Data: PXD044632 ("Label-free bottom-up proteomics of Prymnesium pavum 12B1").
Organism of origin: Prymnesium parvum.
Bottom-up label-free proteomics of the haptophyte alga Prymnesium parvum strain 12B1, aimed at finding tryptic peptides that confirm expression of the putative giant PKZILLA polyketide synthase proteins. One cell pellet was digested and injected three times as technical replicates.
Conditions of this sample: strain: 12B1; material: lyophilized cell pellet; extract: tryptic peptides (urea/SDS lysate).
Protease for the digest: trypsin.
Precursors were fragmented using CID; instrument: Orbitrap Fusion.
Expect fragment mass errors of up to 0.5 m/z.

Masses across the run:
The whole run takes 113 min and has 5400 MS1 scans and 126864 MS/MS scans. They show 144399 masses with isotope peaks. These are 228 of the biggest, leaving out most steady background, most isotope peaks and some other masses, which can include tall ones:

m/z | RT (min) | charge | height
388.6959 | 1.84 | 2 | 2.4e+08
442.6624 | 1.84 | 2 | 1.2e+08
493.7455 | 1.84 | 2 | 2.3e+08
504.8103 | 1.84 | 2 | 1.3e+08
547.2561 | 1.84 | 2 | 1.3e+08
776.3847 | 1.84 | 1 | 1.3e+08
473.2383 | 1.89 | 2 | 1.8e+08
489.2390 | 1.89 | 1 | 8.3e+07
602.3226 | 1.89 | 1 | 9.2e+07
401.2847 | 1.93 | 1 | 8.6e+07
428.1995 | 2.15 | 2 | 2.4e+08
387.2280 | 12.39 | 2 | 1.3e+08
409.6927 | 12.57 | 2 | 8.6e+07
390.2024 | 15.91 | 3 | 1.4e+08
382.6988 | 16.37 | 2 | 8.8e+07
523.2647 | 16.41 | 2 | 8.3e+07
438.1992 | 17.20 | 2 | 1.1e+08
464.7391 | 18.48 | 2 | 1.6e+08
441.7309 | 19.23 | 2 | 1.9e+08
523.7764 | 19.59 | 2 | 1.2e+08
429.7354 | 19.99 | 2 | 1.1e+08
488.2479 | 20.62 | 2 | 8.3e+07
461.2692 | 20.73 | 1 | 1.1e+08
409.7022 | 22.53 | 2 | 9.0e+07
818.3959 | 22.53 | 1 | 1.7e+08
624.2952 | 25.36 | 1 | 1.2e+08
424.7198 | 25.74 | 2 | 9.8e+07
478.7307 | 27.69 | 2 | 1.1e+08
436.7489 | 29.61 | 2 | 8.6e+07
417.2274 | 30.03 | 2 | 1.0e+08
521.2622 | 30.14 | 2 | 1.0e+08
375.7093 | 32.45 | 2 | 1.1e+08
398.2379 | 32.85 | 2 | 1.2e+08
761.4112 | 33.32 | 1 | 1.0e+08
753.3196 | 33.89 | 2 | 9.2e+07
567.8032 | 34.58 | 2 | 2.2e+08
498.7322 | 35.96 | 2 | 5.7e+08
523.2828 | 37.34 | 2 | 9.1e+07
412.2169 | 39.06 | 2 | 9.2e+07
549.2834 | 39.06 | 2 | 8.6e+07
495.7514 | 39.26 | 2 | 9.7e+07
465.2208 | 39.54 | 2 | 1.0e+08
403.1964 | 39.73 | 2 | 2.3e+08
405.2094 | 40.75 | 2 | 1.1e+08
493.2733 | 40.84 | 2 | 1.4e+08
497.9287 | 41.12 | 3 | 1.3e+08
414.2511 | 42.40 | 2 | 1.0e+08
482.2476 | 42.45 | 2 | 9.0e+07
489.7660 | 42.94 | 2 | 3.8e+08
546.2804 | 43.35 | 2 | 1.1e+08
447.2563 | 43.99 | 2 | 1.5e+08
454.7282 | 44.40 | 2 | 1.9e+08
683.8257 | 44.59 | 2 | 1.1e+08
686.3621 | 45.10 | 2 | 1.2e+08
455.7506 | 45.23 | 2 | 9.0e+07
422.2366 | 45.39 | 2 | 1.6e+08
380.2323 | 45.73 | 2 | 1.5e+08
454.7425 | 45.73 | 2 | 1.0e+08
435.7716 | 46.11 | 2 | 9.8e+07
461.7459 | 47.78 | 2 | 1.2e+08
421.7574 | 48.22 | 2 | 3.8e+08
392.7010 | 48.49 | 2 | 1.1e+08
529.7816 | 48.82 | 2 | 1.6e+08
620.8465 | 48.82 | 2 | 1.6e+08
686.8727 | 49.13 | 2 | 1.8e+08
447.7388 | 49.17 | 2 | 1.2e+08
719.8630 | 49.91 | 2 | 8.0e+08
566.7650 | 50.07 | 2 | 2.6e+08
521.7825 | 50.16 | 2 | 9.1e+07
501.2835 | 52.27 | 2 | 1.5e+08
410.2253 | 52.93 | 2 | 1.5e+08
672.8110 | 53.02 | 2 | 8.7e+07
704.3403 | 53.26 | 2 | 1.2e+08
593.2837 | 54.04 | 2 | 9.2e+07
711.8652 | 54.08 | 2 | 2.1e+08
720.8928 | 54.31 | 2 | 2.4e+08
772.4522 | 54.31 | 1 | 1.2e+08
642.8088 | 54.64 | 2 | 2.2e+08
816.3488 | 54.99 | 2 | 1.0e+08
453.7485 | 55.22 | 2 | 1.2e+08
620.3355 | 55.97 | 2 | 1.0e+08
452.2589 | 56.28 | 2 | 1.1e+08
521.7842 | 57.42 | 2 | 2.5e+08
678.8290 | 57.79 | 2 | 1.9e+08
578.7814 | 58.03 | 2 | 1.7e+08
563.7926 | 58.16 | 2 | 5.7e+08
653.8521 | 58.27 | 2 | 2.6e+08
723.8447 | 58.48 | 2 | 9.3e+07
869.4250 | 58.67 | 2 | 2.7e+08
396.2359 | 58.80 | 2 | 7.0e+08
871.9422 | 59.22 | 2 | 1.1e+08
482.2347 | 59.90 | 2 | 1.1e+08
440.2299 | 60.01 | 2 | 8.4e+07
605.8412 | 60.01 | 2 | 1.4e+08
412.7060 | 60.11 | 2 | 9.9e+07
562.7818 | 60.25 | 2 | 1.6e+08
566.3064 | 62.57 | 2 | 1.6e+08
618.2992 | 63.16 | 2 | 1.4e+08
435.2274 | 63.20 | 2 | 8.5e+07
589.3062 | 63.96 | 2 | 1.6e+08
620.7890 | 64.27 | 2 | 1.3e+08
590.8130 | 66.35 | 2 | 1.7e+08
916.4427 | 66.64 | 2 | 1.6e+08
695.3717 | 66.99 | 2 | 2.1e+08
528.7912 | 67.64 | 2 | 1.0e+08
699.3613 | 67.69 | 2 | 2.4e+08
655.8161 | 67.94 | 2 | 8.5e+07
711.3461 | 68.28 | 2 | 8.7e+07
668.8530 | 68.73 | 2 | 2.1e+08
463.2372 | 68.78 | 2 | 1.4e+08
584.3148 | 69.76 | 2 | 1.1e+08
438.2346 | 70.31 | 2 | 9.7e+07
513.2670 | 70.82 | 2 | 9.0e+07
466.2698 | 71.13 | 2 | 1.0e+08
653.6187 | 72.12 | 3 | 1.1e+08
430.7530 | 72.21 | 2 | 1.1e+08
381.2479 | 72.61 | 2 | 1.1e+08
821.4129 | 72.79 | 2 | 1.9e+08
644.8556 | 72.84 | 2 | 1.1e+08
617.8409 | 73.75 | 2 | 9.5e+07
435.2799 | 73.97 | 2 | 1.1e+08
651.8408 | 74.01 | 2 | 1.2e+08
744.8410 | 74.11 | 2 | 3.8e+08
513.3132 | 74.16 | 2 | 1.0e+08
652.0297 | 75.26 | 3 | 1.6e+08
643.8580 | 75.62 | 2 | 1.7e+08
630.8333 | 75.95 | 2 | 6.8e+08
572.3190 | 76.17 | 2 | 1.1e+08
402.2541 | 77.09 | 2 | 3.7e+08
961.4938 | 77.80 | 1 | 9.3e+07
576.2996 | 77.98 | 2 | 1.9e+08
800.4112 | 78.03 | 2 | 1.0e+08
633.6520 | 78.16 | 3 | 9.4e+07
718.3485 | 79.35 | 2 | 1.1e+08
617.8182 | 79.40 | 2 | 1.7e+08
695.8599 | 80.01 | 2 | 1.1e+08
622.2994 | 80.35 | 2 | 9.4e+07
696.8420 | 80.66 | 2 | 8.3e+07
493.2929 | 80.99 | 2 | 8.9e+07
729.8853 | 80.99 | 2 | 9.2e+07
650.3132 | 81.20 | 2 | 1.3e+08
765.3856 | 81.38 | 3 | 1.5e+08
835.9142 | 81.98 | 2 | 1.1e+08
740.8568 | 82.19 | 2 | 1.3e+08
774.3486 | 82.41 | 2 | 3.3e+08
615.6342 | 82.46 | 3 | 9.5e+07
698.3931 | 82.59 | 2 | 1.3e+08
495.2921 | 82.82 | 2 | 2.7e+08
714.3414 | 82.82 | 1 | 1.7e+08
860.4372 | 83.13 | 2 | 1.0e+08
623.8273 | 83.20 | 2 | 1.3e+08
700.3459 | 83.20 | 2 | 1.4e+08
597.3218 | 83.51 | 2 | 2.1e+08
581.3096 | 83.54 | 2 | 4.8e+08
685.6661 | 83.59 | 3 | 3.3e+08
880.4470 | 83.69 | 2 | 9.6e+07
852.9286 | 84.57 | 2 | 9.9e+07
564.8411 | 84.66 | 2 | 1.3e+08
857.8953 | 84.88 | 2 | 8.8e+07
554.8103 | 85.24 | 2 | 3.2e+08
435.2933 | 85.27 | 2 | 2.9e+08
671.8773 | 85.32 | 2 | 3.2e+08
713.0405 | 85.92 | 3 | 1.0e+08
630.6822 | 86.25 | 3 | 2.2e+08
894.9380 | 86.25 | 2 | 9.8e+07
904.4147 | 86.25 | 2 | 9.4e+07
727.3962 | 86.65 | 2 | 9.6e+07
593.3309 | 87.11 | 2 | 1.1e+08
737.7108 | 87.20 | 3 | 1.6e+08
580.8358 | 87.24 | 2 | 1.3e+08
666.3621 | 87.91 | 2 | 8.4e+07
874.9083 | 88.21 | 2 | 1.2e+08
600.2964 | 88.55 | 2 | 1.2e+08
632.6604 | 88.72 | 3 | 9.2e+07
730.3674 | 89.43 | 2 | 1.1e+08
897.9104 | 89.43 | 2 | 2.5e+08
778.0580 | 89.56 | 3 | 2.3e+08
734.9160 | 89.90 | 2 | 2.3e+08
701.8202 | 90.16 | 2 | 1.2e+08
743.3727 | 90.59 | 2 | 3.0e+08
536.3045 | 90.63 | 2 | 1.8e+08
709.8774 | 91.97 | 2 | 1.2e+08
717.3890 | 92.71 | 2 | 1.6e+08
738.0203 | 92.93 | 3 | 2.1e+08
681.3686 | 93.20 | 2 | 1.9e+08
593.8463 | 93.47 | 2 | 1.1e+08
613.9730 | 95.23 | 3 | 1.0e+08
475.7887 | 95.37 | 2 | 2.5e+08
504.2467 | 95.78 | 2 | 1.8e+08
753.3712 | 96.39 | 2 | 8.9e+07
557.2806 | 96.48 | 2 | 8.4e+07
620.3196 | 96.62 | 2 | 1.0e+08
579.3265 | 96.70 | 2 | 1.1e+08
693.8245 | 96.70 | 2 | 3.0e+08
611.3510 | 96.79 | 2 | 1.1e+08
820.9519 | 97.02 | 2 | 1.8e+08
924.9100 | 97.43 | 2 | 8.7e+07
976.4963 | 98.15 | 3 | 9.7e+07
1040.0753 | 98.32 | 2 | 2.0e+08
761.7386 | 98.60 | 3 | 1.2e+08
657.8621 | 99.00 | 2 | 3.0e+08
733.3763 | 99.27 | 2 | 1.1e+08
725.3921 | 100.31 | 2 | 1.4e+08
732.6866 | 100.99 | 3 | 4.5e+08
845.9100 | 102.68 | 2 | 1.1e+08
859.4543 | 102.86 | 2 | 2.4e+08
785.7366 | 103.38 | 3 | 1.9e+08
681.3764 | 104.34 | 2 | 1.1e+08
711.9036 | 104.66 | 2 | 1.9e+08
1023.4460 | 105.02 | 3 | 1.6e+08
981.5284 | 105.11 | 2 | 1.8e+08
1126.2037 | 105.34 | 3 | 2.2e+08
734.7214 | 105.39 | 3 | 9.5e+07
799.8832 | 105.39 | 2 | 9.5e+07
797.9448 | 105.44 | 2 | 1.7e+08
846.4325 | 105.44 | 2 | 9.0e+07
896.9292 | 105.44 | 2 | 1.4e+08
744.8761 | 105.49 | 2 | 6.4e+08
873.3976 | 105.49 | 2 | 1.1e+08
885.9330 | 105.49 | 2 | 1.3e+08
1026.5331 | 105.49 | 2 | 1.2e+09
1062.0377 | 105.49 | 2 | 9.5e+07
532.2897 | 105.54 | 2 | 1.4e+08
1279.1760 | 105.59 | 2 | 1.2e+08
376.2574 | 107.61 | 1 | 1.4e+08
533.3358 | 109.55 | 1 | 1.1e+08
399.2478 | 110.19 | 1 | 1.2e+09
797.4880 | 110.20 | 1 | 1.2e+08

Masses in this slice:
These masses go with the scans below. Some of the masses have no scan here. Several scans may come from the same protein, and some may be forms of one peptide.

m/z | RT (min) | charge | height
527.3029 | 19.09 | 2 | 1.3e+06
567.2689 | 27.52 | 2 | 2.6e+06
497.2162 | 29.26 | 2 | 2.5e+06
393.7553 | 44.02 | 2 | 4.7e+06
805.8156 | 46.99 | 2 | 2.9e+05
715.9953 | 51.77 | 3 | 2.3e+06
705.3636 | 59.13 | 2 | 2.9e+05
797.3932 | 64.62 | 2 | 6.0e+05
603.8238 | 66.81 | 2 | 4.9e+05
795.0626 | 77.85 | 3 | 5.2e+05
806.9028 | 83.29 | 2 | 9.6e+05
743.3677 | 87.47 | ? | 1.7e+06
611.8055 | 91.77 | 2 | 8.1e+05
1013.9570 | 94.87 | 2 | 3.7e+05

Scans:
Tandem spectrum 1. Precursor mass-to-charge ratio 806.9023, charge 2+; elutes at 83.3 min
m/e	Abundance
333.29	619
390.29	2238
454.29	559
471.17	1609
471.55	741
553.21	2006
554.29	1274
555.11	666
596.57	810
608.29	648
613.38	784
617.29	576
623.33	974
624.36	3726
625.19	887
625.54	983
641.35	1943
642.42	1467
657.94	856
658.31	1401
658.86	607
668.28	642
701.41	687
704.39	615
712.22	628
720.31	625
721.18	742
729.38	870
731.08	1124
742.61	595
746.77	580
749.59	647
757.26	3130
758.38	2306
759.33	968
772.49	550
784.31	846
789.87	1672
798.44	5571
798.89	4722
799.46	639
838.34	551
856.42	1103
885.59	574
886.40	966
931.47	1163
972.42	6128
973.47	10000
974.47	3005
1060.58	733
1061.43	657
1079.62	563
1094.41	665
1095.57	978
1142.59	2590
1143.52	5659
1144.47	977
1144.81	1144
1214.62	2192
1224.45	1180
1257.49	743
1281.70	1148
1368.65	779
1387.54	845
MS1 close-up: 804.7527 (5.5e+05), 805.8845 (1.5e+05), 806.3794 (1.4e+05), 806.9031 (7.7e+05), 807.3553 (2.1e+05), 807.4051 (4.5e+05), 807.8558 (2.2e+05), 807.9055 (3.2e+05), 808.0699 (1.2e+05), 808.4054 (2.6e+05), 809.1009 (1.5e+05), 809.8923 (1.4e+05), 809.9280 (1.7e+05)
Assignments: [(333.29, "y3"), (390.29, "y4"), (553.21, "y5"), (757.26, "y7"), (972.42, "y9"), (1142.59, "y11"), (471.17, "b5"), (641.35, "b7"), (856.42, "b9"), (1060.58, "b11"), (454.29, "b5-17"), (623.33, "b7-18"), (624.36, "b7-17"), (838.34, "b9-18"), (613.38, "a7"), (798.89, "parent-17(2+)"), (625.19, "b7-17 isotope")]
Candidates:
* ATNLAGISQGFYGSAR [99%]
Protein: V-SNARE coiled-coil homology domain-containing protein (AB1Y20_004952, A0AB34J2Q8)

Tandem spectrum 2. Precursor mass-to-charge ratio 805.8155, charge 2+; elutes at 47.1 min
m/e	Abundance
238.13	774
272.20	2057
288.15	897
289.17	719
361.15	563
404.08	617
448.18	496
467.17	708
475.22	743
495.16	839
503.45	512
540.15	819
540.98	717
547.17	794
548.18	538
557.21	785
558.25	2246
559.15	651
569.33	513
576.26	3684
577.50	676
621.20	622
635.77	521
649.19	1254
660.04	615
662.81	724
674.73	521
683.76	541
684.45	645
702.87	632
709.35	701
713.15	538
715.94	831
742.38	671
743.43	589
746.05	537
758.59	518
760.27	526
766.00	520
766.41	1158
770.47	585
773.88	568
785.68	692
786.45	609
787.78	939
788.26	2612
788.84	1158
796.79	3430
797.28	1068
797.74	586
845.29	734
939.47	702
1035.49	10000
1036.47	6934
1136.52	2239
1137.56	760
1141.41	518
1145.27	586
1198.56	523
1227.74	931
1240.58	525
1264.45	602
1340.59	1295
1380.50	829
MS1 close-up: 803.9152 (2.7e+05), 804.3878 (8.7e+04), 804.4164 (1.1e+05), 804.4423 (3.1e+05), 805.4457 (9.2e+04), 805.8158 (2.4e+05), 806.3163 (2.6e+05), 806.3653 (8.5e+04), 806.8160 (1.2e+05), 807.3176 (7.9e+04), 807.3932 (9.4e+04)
Assignments: [(361.15, "y2"), (448.18, "y3"), (709.35, "y5"), (766.41, "y6"), (1035.49, "y9"), (1136.52, "y10"), (404.08, "b4"), (475.22, "b5"), (576.26, "b6"), (845.29, "b9"), (558.25, "b6-18"), (796.79, "parent-18(2+)"), (559.15, "b6-18 isotope"), (1036.47, "y9 isotope"), (1137.56, "y10 isotope")]
Candidates:
* C[Carbamidomethyl]ADGATPGDGTC[Carbamidomethyl]SWR [99%]
Protein: Amine oxidase (AB1Y20_022005, A0AB34JG07)

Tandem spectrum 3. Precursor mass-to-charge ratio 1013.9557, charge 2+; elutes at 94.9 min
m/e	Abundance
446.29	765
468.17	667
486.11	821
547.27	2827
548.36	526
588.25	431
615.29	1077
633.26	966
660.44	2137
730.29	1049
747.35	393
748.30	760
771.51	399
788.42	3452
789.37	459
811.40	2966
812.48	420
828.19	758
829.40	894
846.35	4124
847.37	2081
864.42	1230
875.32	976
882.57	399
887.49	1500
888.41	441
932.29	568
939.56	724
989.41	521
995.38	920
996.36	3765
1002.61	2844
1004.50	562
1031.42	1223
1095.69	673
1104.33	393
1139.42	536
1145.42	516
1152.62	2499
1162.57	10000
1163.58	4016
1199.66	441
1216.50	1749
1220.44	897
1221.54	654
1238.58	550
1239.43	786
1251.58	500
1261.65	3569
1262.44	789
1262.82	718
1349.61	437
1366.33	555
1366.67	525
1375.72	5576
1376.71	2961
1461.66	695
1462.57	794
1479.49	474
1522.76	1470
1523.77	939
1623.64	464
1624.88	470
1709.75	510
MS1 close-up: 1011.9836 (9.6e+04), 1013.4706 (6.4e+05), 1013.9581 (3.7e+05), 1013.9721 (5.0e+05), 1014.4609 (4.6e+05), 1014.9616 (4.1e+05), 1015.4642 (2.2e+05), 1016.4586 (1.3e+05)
Assignments: [(811.40, "y7"), (882.57, "y8"), (939.56, "y9"), (996.36, "y10"), (1095.69, "y11"), (1152.62, "y12"), (1251.58, "y13"), (875.32, "b8"), (932.29, "b9"), (1031.42, "b10"), (1145.42, "b12"), (1216.50, "b13"), (864.42, "y8-18"), (1623.64, "y16-17"), (1366.67, "b15-18"), (748.30, "a7"), (812.48, "y7 isotope")]
Candidates:
* GAEEMEEVGVGGAPASFSFR [90%]
Protein: K Homology domain-containing protein (AB1Y20_014588, A0AB34IB10)

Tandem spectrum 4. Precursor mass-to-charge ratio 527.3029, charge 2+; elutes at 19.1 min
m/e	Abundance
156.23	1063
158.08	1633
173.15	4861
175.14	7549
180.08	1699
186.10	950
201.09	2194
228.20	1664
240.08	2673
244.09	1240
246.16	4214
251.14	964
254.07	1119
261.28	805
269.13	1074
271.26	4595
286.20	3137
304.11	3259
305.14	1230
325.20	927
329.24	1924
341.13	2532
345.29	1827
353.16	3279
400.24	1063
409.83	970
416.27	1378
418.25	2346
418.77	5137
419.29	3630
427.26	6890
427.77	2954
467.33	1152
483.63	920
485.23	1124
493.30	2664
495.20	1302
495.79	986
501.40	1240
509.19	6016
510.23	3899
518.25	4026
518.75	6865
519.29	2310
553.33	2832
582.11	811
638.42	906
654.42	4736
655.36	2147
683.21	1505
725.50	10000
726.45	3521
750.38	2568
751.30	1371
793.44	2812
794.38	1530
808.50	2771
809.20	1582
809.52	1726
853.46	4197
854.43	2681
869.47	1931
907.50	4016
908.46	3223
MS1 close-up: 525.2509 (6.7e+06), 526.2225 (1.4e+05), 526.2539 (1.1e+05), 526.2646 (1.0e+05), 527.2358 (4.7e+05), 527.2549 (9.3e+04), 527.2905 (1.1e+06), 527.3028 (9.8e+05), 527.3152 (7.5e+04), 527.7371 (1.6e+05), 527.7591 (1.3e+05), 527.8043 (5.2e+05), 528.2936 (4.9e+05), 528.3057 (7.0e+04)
Assignments: [(246.16, "y2"), (345.29, "y3"), (416.27, "y4"), (553.33, "y5"), (654.42, "y6"), (725.50, "y7"), (853.46, "y8"), (427.26, "y8(2+)"), (201.09, "b2"), (329.24, "b3"), (400.24, "b4"), (501.40, "b5"), (638.42, "b6"), (808.50, "b8"), (907.50, "b9"), (228.20, "y2-18"), (173.15, "a2"), (518.25, "parent-18(2+)"), (655.36, "y6 isotope"), (726.45, "y7 isotope"), (854.43, "y8 isotope")]
Candidates:
* SLQATHAVVK [99%]
Protein: Uncharacterized protein (AB1Y20_000036, A0AB34K9C6)

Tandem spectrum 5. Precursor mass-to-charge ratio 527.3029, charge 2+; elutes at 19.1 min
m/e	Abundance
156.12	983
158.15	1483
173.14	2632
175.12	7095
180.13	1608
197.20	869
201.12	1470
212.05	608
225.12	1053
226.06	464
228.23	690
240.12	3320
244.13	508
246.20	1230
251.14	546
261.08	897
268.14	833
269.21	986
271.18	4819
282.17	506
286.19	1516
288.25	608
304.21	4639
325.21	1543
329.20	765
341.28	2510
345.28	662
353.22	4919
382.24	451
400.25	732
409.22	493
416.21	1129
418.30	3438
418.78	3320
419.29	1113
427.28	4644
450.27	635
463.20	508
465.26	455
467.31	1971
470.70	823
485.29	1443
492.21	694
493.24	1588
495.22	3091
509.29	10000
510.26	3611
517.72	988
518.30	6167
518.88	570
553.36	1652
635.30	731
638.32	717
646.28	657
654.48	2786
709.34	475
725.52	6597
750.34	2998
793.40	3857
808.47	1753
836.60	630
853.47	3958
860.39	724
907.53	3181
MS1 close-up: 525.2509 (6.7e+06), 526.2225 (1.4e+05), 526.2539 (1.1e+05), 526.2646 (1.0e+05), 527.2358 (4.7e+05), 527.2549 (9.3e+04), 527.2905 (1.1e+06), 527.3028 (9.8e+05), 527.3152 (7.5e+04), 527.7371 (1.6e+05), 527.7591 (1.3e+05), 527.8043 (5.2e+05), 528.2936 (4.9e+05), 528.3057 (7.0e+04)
Same precursor as scan 4 and at about the same time. The peaks in common include scan 4's y2, y3, y4, y5, y6, y7, y8 and y8(2+).
Assignments: [(246.20, "y2"), (345.28, "y3"), (416.21, "y4"), (553.36, "y5"), (654.48, "y6"), (725.52, "y7"), (853.47, "y8"), (427.28, "y8(2+)"), (201.12, "b2"), (329.20, "b3"), (400.25, "b4"), (638.32, "b6"), (709.34, "b7"), (808.47, "b8"), (907.53, "b9"), (228.23, "y2-18"), (382.24, "b4-18"), (173.14, "a2"), (518.30, "parent-18(2+)")]
Candidates:
* SLQATHAVVK [99%]
Protein: Uncharacterized protein (AB1Y20_000036, A0AB34K9C6)

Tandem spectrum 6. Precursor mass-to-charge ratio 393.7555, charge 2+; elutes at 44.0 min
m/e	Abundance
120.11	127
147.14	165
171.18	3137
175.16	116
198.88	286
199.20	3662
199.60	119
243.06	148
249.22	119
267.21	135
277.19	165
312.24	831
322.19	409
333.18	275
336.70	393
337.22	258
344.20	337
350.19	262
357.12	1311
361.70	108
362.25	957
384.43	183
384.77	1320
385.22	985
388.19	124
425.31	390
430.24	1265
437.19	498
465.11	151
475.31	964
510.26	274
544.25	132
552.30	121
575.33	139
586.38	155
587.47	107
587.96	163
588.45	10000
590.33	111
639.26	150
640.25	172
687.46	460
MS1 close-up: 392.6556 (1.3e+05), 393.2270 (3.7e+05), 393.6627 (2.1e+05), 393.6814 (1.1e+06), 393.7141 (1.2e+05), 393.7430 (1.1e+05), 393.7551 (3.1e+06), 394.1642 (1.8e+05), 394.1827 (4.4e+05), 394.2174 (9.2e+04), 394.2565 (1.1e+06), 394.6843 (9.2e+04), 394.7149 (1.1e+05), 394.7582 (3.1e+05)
Assignments: [(362.25, "y4"), (475.31, "y5"), (588.45, "y6"), (687.46, "y7"), (199.20, "b2"), (312.24, "b3"), (425.31, "b4"), (171.18, "a2"), (384.77, "parent-18(2+)")]
Candidates:
* VVLLGGTK [99%]
Protein: K Homology domain-containing protein (AB1Y20_014588, A0AB34IB10)

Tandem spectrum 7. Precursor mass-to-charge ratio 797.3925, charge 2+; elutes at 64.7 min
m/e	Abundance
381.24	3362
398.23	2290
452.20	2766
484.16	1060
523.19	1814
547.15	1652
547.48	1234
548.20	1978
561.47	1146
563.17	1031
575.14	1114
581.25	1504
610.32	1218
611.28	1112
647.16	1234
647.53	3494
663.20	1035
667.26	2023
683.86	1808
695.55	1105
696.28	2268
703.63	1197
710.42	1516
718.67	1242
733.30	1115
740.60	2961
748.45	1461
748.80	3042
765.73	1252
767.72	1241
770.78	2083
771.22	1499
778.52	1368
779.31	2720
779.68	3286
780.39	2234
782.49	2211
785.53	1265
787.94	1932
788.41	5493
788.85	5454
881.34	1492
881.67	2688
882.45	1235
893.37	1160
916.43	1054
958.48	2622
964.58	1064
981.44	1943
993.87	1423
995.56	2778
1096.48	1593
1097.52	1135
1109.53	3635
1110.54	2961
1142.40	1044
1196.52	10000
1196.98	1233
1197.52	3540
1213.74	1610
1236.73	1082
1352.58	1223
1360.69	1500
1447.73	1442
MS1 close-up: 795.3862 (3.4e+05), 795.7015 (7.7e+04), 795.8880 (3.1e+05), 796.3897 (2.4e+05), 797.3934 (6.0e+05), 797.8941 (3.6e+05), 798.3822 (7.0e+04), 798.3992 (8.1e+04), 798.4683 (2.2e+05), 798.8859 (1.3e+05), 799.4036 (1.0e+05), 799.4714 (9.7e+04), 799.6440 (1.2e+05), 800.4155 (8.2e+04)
Assignments: [(381.24, "y3"), (452.20, "y4"), (523.19, "y5"), (610.32, "y6"), (881.34, "y9"), (995.56, "y10"), (1109.53, "y11"), (1196.52, "y12"), (683.86, "y14(2+)"), (740.60, "y15(2+)"), (398.23, "b5"), (1360.69, "b15"), (1447.73, "b16"), (581.25, "b7-18"), (696.28, "b8-17"), (788.41, "parent-18(2+)"), (1110.54, "y11 isotope")]
Candidates:
* GGIGLSNNSPSSAAFSK [99%]
Protein: SAM domain-containing protein (AB1Y20_019253, A0AB34JUK3)

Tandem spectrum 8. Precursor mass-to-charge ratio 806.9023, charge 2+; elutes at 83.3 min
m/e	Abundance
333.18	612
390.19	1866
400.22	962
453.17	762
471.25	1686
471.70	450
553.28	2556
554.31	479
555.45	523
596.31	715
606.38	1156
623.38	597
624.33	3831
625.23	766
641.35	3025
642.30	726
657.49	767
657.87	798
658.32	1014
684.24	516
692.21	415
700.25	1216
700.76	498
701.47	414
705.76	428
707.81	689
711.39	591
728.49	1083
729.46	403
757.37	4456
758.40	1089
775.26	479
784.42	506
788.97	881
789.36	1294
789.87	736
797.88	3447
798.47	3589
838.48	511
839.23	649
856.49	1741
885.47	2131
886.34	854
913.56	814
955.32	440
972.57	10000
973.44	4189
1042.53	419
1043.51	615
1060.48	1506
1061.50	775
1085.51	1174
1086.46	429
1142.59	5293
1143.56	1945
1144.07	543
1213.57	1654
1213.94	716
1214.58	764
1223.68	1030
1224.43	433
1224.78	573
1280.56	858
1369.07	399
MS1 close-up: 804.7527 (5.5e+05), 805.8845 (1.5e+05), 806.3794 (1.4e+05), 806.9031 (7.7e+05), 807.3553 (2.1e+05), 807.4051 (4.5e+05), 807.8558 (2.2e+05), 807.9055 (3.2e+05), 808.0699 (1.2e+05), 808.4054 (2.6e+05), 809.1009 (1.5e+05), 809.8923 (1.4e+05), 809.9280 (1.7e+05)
The same precursor as scan 1 and at about the same time. Recurring here: scan 1's b9, b11, y3, y4, y5, y7, y9 and y11.
Assignments: [(333.18, "y3"), (390.19, "y4"), (553.28, "y5"), (700.25, "y6"), (757.37, "y7"), (885.47, "y8"), (972.57, "y9"), (1085.51, "y10"), (1142.59, "y11"), (1213.57, "y12"), (400.22, "b4"), (471.25, "b5"), (641.35, "b7"), (728.49, "b8"), (856.49, "b9"), (913.56, "b10"), (1060.48, "b11"), (1223.68, "b12"), (1280.56, "b13"), (453.17, "b5-18"), (623.38, "b7-18"), (624.33, "b7-17"), (711.39, "b8-17"), (838.48, "b9-18"), (1042.53, "b11-18"), (1043.51, "b11-17"), (797.88, "parent-18(2+)"), (554.31, "y5 isotope"), (625.23, "b7-17 isotope"), (642.30, "b7 isotope"), (729.46, "b8 isotope"), (758.40, "y7 isotope"), (886.34, "y8 isotope"), (973.44, "y9 isotope"), (1061.50, "b11 isotope"), (1086.46, "y10 isotope"), (1143.56, "y11 isotope")]
Candidates:
* ATNLAGISQGFYGSAR [99%]
Protein: V-SNARE coiled-coil homology domain-containing protein (AB1Y20_004952, A0AB34J2Q8)

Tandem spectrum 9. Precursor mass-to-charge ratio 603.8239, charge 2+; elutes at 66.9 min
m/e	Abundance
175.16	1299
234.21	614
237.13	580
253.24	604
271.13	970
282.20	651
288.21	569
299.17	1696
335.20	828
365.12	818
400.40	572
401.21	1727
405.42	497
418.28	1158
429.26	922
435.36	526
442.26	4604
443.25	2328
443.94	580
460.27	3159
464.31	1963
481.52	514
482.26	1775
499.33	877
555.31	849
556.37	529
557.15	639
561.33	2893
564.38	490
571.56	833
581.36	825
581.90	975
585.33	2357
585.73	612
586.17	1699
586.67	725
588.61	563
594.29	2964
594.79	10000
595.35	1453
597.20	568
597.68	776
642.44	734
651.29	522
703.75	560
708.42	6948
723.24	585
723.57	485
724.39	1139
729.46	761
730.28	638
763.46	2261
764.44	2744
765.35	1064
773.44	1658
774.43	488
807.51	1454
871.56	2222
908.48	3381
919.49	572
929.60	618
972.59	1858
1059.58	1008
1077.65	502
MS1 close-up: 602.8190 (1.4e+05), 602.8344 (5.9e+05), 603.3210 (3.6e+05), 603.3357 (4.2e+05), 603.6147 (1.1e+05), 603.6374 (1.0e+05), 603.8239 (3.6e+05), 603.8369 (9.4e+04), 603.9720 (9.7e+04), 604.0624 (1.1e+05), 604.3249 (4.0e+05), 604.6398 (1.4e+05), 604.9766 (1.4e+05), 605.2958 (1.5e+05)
Assignments: [(175.16, "y1"), (460.27, "y4"), (561.33, "y5"), (708.42, "y6"), (807.51, "y7"), (908.48, "y8"), (299.17, "b3"), (499.33, "b5"), (442.26, "y4-18"), (282.20, "b3-17"), (482.26, "b5-17"), (729.46, "b7-18"), (271.13, "a3"), (594.79, "parent-18(2+)")]
Candidates:
* QGITVFTPSTR [99%]
Protein: V-SNARE coiled-coil homology domain-containing protein (AB1Y20_004952, A0AB34J2Q8)

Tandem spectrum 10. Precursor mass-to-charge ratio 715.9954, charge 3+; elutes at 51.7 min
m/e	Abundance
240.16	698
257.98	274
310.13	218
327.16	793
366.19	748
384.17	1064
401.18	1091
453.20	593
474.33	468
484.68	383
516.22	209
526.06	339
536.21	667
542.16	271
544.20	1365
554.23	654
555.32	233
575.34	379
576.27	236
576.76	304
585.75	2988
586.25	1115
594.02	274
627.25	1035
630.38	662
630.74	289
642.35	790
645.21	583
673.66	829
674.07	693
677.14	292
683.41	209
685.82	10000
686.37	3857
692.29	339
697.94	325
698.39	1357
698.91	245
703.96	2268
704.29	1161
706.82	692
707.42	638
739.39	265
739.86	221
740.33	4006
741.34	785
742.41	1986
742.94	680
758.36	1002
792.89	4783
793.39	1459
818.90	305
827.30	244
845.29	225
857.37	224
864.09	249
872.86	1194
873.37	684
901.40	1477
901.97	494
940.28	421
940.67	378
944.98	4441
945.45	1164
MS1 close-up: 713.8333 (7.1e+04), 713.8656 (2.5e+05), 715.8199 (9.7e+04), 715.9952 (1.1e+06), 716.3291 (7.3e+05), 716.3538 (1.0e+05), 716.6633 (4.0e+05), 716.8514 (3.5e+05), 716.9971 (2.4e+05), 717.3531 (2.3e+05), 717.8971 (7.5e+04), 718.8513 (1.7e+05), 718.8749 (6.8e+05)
Assignments: [(474.33, "y4"), (575.34, "y5"), (585.75, "y10(2+)"), (642.35, "y11(2+)"), (685.82, "y12(2+)"), (742.41, "y13(2+)"), (792.89, "y14(2+)"), (872.86, "y15(2+)"), (901.40, "y16(2+)"), (944.98, "y17(2+)"), (257.98, "b2"), (327.16, "b3-18"), (384.17, "b4-18"), (544.20, "b5-18"), (645.21, "b6-18"), (758.36, "b7-18")]
Candidates:
* EQSGC[Carbamidomethyl]TISISDHQQTGIER [99%]
Protein: K Homology domain-containing protein (AB1Y20_014588, A0AB34IB10)

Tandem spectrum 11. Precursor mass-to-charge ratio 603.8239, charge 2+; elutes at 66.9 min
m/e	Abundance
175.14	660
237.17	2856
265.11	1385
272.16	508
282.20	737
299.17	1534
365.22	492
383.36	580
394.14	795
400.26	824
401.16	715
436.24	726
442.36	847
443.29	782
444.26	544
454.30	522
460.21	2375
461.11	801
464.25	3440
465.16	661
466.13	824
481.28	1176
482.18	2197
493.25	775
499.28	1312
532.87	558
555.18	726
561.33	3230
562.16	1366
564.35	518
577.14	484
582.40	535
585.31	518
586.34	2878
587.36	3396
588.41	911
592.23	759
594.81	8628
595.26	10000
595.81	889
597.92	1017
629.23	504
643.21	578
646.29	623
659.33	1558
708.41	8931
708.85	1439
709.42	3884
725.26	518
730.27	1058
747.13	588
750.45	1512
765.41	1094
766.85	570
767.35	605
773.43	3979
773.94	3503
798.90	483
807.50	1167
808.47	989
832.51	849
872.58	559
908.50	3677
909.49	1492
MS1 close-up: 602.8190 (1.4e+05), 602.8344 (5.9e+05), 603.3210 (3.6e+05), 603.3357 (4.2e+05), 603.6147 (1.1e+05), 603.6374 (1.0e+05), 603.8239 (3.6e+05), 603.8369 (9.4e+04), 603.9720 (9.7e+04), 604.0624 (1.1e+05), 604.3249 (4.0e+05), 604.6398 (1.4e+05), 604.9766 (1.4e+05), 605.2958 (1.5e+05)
Same precursor as scan 9 and at about the same time. Recurring here: scan 9's b3, b5, y1, y4, y5, y6, y7 and y8.
Assignments: [(175.14, "y1"), (460.21, "y4"), (561.33, "y5"), (708.41, "y6"), (807.50, "y7"), (908.50, "y8"), (299.17, "b3"), (400.26, "b4"), (499.28, "b5"), (646.29, "b6"), (282.20, "b3-17"), (383.36, "b4-17"), (481.28, "b5-18"), (595.26, "parent-18(2+)"), (461.11, "y4 isotope"), (562.16, "y5 isotope"), (909.49, "y8 isotope")]
Candidates:
* QGITVFTPSTR [99%]
Protein: V-SNARE coiled-coil homology domain-containing protein (AB1Y20_004952, A0AB34J2Q8)

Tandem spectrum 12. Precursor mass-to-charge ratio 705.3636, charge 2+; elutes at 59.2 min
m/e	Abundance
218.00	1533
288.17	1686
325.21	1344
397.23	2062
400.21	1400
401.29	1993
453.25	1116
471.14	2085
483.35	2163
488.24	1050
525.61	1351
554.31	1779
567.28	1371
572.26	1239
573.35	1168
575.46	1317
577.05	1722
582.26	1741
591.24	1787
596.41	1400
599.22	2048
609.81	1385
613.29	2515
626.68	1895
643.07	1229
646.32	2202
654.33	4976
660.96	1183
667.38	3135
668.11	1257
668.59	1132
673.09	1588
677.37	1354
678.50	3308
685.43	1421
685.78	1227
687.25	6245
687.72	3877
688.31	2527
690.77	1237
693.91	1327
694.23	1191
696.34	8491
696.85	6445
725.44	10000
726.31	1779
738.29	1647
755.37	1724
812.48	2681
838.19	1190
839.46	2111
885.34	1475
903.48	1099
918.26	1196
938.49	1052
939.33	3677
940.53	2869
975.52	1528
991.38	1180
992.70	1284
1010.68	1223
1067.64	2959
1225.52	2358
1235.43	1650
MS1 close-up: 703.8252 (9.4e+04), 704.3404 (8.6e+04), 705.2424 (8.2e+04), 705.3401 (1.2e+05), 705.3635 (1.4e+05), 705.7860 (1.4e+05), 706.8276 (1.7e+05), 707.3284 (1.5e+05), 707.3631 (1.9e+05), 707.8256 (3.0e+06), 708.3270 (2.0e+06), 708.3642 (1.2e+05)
Assignments: [(397.23, "y3"), (654.33, "y5"), (725.44, "y6"), (939.33, "y8"), (1010.68, "y9"), (1067.64, "y10"), (1225.52, "y12"), (613.29, "y12(2+)"), (400.21, "b5"), (471.14, "b6"), (572.26, "b7"), (685.43, "b8"), (885.34, "b10"), (325.21, "b4-18"), (453.25, "b6-18"), (554.31, "b7-18"), (667.38, "b8-18"), (696.34, "parent-18(2+)"), (726.31, "y6 isotope")]
Candidates:
* LASAGATIAEQYSK [99%]
Protein: Uncharacterized protein (AB1Y20_019298, A0AB34JQT2)

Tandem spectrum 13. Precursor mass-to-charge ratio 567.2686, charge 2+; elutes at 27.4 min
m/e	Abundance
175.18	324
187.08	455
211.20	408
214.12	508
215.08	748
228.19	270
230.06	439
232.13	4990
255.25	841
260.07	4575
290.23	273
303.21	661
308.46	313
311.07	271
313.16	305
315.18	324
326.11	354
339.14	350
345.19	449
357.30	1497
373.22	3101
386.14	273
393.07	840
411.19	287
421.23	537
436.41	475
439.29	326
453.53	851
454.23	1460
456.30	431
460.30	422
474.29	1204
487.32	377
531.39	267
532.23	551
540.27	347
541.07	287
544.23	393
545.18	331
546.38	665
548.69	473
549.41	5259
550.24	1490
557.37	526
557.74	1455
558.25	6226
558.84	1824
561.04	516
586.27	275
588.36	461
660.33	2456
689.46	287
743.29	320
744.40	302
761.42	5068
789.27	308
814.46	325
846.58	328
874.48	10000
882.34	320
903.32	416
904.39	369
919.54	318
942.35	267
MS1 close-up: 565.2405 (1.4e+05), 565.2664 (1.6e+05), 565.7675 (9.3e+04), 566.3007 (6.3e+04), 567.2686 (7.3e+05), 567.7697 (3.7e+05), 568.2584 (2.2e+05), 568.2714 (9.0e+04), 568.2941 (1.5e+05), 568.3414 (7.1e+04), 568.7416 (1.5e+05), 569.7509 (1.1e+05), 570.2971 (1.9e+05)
Assignments: [(175.18, "y1"), (303.21, "y3"), (546.38, "y5"), (660.33, "y6"), (761.42, "y7"), (874.48, "y8"), (487.32, "y9(2+)"), (260.07, "b2"), (373.22, "b3"), (474.29, "b4"), (588.36, "b5"), (214.12, "y2-18"), (743.29, "y7-18"), (456.30, "b4-18"), (814.46, "b7-17"), (942.35, "b9-17"), (345.19, "a3"), (232.13, "y2 or a2"), (558.25, "parent-18(2+)")]
Candidates:
* C[Carbamidomethyl]VLTNNEAGR [99%]
Protein: K Homology domain-containing protein (AB1Y20_014588, A0AB34IB10)

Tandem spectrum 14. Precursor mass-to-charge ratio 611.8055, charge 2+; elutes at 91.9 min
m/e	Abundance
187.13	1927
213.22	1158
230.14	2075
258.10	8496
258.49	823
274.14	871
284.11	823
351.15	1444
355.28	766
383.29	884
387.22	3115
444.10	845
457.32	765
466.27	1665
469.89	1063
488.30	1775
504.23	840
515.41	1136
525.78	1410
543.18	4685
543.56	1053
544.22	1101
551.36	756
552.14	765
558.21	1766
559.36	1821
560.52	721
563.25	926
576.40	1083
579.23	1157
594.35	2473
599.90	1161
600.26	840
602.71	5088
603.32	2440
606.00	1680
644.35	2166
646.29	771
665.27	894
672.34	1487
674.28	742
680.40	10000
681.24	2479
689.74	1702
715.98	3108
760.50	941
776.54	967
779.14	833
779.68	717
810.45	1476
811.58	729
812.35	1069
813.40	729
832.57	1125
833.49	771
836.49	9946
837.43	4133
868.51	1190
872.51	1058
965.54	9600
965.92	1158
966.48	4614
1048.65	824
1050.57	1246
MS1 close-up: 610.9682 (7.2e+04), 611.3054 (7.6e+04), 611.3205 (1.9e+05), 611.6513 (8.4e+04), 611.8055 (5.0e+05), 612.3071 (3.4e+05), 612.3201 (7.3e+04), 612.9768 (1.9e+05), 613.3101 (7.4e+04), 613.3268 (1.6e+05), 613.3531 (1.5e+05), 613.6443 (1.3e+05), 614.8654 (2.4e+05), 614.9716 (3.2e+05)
Assignments: [(351.15, "y3"), (466.27, "y4"), (579.23, "y5"), (680.40, "y6"), (836.49, "y8"), (965.54, "y9"), (576.40, "y10(2+)"), (258.10, "b2"), (387.22, "b3"), (444.10, "b4"), (543.18, "b5"), (644.35, "b6"), (872.51, "b8"), (230.14, "a2"), (602.71, "parent-18(2+)"), (681.24, "y6 isotope"), (837.43, "y8 isotope")]
Candidates:
* AWEGVTIDGFK [99%]
Protein: Amine oxidase (AB1Y20_022005, A0AB34JG07)

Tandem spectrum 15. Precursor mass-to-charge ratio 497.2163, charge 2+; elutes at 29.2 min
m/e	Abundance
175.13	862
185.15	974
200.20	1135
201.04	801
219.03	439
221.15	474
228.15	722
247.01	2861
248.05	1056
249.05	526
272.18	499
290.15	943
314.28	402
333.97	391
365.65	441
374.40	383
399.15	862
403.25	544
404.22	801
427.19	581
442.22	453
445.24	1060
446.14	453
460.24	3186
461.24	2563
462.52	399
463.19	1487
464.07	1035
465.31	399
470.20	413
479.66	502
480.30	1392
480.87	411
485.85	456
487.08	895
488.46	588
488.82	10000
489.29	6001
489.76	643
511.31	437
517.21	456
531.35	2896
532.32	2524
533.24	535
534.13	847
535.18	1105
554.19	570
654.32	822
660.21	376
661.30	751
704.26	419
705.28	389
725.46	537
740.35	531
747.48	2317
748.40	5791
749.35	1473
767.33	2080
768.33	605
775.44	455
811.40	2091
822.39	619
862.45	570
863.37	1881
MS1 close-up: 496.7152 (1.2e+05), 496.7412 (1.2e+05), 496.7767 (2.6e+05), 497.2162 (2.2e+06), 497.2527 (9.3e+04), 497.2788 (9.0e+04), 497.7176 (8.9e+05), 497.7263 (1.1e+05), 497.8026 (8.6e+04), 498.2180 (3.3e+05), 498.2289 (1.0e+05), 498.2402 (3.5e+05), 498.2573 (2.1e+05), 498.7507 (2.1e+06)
Assignments: [(175.13, "y1"), (290.15, "y2"), (403.25, "y3"), (460.24, "y4"), (531.35, "y5"), (747.48, "y7"), (862.45, "y8"), (247.01, "b2"), (463.19, "b4"), (534.13, "b5"), (704.26, "b7"), (272.18, "y2-18"), (442.22, "y4-18"), (445.24, "b4-18"), (219.03, "a2")]
Candidates:
* MDSEAGLDR [99%]
Protein: K Homology domain-containing protein (AB1Y20_014588, A0AB34IB10)

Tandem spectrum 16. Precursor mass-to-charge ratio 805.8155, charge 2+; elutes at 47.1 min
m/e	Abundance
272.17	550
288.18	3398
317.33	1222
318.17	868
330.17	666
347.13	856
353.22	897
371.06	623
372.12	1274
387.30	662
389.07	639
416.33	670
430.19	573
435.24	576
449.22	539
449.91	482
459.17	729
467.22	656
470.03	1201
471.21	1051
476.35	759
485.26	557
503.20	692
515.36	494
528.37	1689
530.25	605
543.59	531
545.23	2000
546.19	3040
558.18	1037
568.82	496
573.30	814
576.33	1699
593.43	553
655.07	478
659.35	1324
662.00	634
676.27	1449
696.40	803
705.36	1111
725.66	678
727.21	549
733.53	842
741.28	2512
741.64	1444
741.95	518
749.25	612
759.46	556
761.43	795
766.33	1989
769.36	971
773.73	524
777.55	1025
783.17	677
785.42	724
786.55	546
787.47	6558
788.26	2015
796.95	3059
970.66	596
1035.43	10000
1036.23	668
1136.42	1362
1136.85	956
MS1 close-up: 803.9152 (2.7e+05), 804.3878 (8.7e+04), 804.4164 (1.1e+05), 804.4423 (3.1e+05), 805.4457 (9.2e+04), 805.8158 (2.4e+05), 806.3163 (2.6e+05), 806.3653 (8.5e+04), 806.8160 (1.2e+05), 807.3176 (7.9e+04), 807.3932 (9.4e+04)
Same precursor as scan 2 and at about the same time. Shared peaks include that scan's b6, y6, y9 and y10.
Assignments: [(766.33, "y6"), (470.03, "y8(2+)"), (1035.43, "y9"), (1136.42, "y10"), (568.82, "y10(2+)"), (347.13, "b3"), (576.33, "b6"), (430.19, "y3-18"), (749.25, "y6-17"), (558.18, "b6-18"), (796.95, "parent-18(2+)"), (1036.23, "y9 isotope")]
Candidates:
* C[Carbamidomethyl]ADGATPGDGTC[Carbamidomethyl]SWR [90%]
Protein: Amine oxidase (AB1Y20_022005, A0AB34JG07)

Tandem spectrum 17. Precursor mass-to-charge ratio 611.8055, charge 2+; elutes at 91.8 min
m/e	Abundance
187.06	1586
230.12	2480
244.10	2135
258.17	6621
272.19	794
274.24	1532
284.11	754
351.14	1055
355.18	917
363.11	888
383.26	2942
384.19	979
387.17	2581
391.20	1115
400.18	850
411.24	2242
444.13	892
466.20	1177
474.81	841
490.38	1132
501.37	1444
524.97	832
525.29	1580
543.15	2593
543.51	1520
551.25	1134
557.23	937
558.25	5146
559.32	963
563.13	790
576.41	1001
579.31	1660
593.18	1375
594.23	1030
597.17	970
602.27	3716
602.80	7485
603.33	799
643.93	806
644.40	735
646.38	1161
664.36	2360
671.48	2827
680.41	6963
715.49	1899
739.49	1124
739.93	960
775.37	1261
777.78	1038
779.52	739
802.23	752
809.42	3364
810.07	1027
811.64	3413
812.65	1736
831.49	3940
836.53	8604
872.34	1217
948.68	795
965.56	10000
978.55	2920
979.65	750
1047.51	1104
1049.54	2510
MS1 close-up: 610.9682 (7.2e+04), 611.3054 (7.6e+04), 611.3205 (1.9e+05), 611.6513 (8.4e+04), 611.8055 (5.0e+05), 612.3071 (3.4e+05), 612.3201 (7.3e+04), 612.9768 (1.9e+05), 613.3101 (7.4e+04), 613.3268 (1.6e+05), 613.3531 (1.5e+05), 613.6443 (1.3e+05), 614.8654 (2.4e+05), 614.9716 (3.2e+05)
The same precursor as scan 14 and at about the same time. Recurring here: scan 14's b8, y3, y4, y5, y6, y8, y9 and y10(2+).
Assignments: [(351.14, "y3"), (466.20, "y4"), (579.31, "y5"), (680.41, "y6"), (779.52, "y7"), (836.53, "y8"), (965.56, "y9"), (576.41, "y10(2+)"), (258.17, "b2"), (387.17, "b3"), (444.13, "b4"), (543.15, "b5"), (644.40, "b6"), (872.34, "b8"), (525.29, "b5-18"), (739.49, "b7-18"), (230.12, "a2"), (602.80, "parent-18(2+)")]
Candidates:
* AWEGVTIDGFK [99%]
Protein: Amine oxidase (AB1Y20_022005, A0AB34JG07)

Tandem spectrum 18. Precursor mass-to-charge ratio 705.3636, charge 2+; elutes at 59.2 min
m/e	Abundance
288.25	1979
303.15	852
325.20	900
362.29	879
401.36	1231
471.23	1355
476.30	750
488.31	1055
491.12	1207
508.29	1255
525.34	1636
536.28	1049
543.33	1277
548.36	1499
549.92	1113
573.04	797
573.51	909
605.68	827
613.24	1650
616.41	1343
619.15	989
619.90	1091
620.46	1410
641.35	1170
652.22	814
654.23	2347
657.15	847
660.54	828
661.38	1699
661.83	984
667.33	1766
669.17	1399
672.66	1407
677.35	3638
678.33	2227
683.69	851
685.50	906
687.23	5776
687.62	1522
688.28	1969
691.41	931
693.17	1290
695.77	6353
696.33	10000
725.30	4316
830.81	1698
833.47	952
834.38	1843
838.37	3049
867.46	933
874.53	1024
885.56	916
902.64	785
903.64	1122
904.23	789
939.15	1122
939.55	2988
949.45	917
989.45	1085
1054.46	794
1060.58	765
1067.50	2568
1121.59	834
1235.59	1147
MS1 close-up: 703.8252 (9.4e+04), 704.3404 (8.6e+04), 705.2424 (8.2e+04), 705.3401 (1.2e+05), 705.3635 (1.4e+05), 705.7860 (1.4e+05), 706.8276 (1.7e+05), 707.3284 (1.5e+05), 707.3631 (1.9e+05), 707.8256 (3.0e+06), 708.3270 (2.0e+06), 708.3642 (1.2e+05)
Same precursor as scan 12 and at about the same time. The peaks in common include that scan's b6, b8, b10, y5, y6, y8, y10 and y12(2+).
Assignments: [(654.23, "y5"), (725.30, "y6"), (838.37, "y7"), (939.55, "y8"), (1067.50, "y10"), (613.24, "y12(2+)"), (471.23, "b6"), (685.50, "b8"), (885.56, "b10"), (325.20, "b4-18"), (667.33, "b8-18"), (867.46, "b10-18"), (1235.59, "a13"), (525.34, "y4 or y10-18(2+)"), (696.33, "parent-18(2+)")]
Candidates:
* LASAGATIAEQYSK [99%]
Protein: Uncharacterized protein (AB1Y20_019298, A0AB34JQT2)

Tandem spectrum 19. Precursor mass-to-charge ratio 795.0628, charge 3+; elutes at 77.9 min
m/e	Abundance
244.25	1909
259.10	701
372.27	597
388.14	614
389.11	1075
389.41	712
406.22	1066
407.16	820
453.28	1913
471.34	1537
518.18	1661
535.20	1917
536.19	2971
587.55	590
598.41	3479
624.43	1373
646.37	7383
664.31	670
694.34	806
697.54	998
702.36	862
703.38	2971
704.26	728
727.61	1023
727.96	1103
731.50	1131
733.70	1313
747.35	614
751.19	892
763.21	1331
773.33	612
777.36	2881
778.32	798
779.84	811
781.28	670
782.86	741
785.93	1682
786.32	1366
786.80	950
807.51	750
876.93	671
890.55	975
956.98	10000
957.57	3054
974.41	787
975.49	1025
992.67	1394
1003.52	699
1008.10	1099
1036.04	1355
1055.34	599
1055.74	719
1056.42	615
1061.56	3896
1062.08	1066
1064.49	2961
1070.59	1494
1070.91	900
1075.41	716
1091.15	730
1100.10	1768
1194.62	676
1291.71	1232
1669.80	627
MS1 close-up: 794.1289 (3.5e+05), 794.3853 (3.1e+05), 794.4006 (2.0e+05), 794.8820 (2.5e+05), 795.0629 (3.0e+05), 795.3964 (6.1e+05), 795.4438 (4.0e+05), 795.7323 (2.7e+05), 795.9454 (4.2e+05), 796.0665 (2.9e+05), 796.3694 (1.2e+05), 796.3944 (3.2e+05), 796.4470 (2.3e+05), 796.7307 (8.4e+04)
Assignments: [(598.41, "y10(2+)"), (646.37, "y11(2+)"), (785.93, "y13(2+)"), (1669.80, "y14"), (992.67, "y18(2+)"), (406.22, "b10(2+)"), (974.41, "b11"), (388.14, "y3-17"), (535.20, "y4-17"), (694.34, "b9-18"), (536.19, "b7-18 or b12-18(2+)"), (777.36, "y13-17(2+) or y13-18(2+)")]
Candidates:
* AAGVVGVASVYDPC[Carbamidomethyl]LGEALFVMR at M+2 [65%]
Protein: SAM domain-containing protein (AB1Y20_019253, A0AB34JUK3), if the peptide is right

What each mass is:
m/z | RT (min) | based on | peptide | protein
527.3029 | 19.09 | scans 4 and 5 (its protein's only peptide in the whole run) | SLQATHAVVK | Uncharacterized protein (A0AB34K9C6) (rests on one peptide)
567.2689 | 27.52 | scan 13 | C[Carbamidomethyl]VLTNNEAGR | K Homology domain-containing protein (A0AB34IB10)
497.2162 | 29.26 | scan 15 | MDSEAGLDR | K Homology domain-containing protein (A0AB34IB10)
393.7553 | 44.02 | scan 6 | VVLLGGTK | K Homology domain-containing protein (A0AB34IB10)
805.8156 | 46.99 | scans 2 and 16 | C[Carbamidomethyl]ADGATPGDGTC[Carbamidomethyl]SWR | Amine oxidase (A0AB34JG07)
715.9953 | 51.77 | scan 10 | EQSGC[Carbamidomethyl]TISISDHQQTGIER | K Homology domain-containing protein (A0AB34IB10)
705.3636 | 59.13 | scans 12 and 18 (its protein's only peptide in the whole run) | LASAGATIAEQYSK | Uncharacterized protein (A0AB34JQT2) (rests on one peptide)
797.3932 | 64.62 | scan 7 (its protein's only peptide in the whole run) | GGIGLSNNSPSSAAFSK | SAM domain-containing protein (A0AB34JUK3) (rests on one peptide)
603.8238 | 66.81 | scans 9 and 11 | QGITVFTPSTR | V-SNARE coiled-coil homology domain-containing protein (A0AB34J2Q8)
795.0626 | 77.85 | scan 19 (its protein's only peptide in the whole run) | AAGVVGVASVYDPC[Carbamidomethyl]LGEALFVMR at M+2 (uncertain) | SAM domain-containing protein (A0AB34JUK3), if the peptide is right (rests on one peptide)
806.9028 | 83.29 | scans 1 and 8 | ATNLAGISQGFYGSAR | V-SNARE coiled-coil homology domain-containing protein (A0AB34J2Q8)
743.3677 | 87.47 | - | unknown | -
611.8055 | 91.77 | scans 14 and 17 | AWEGVTIDGFK | Amine oxidase (A0AB34JG07)
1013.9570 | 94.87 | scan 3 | GAEEMEEVGVGGAPASFSFR | K Homology domain-containing protein (A0AB34IB10)

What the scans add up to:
- Scans 1, 8, 9 and 11: 2 peptides of V-SNARE coiled-coil homology domain-containing protein (AB1Y20_004952, A0AB34J2Q8). These scans cover residues 136-146 and 209-224 of its 263 residues.
- Scans 2, 14, 16 and 17: 2 peptides of Amine oxidase (AB1Y20_022005, A0AB34JG07). These scans cover residues 224-234 and 363-377 of its 432 residues.
- Scans 3, 6, 10, 13 and 15: 5 peptides of K Homology domain-containing protein (AB1Y20_014588, A0AB34IB10). These scans cover residues 4-23, 47-65, 107-116 and 138-154 of its 316 residues.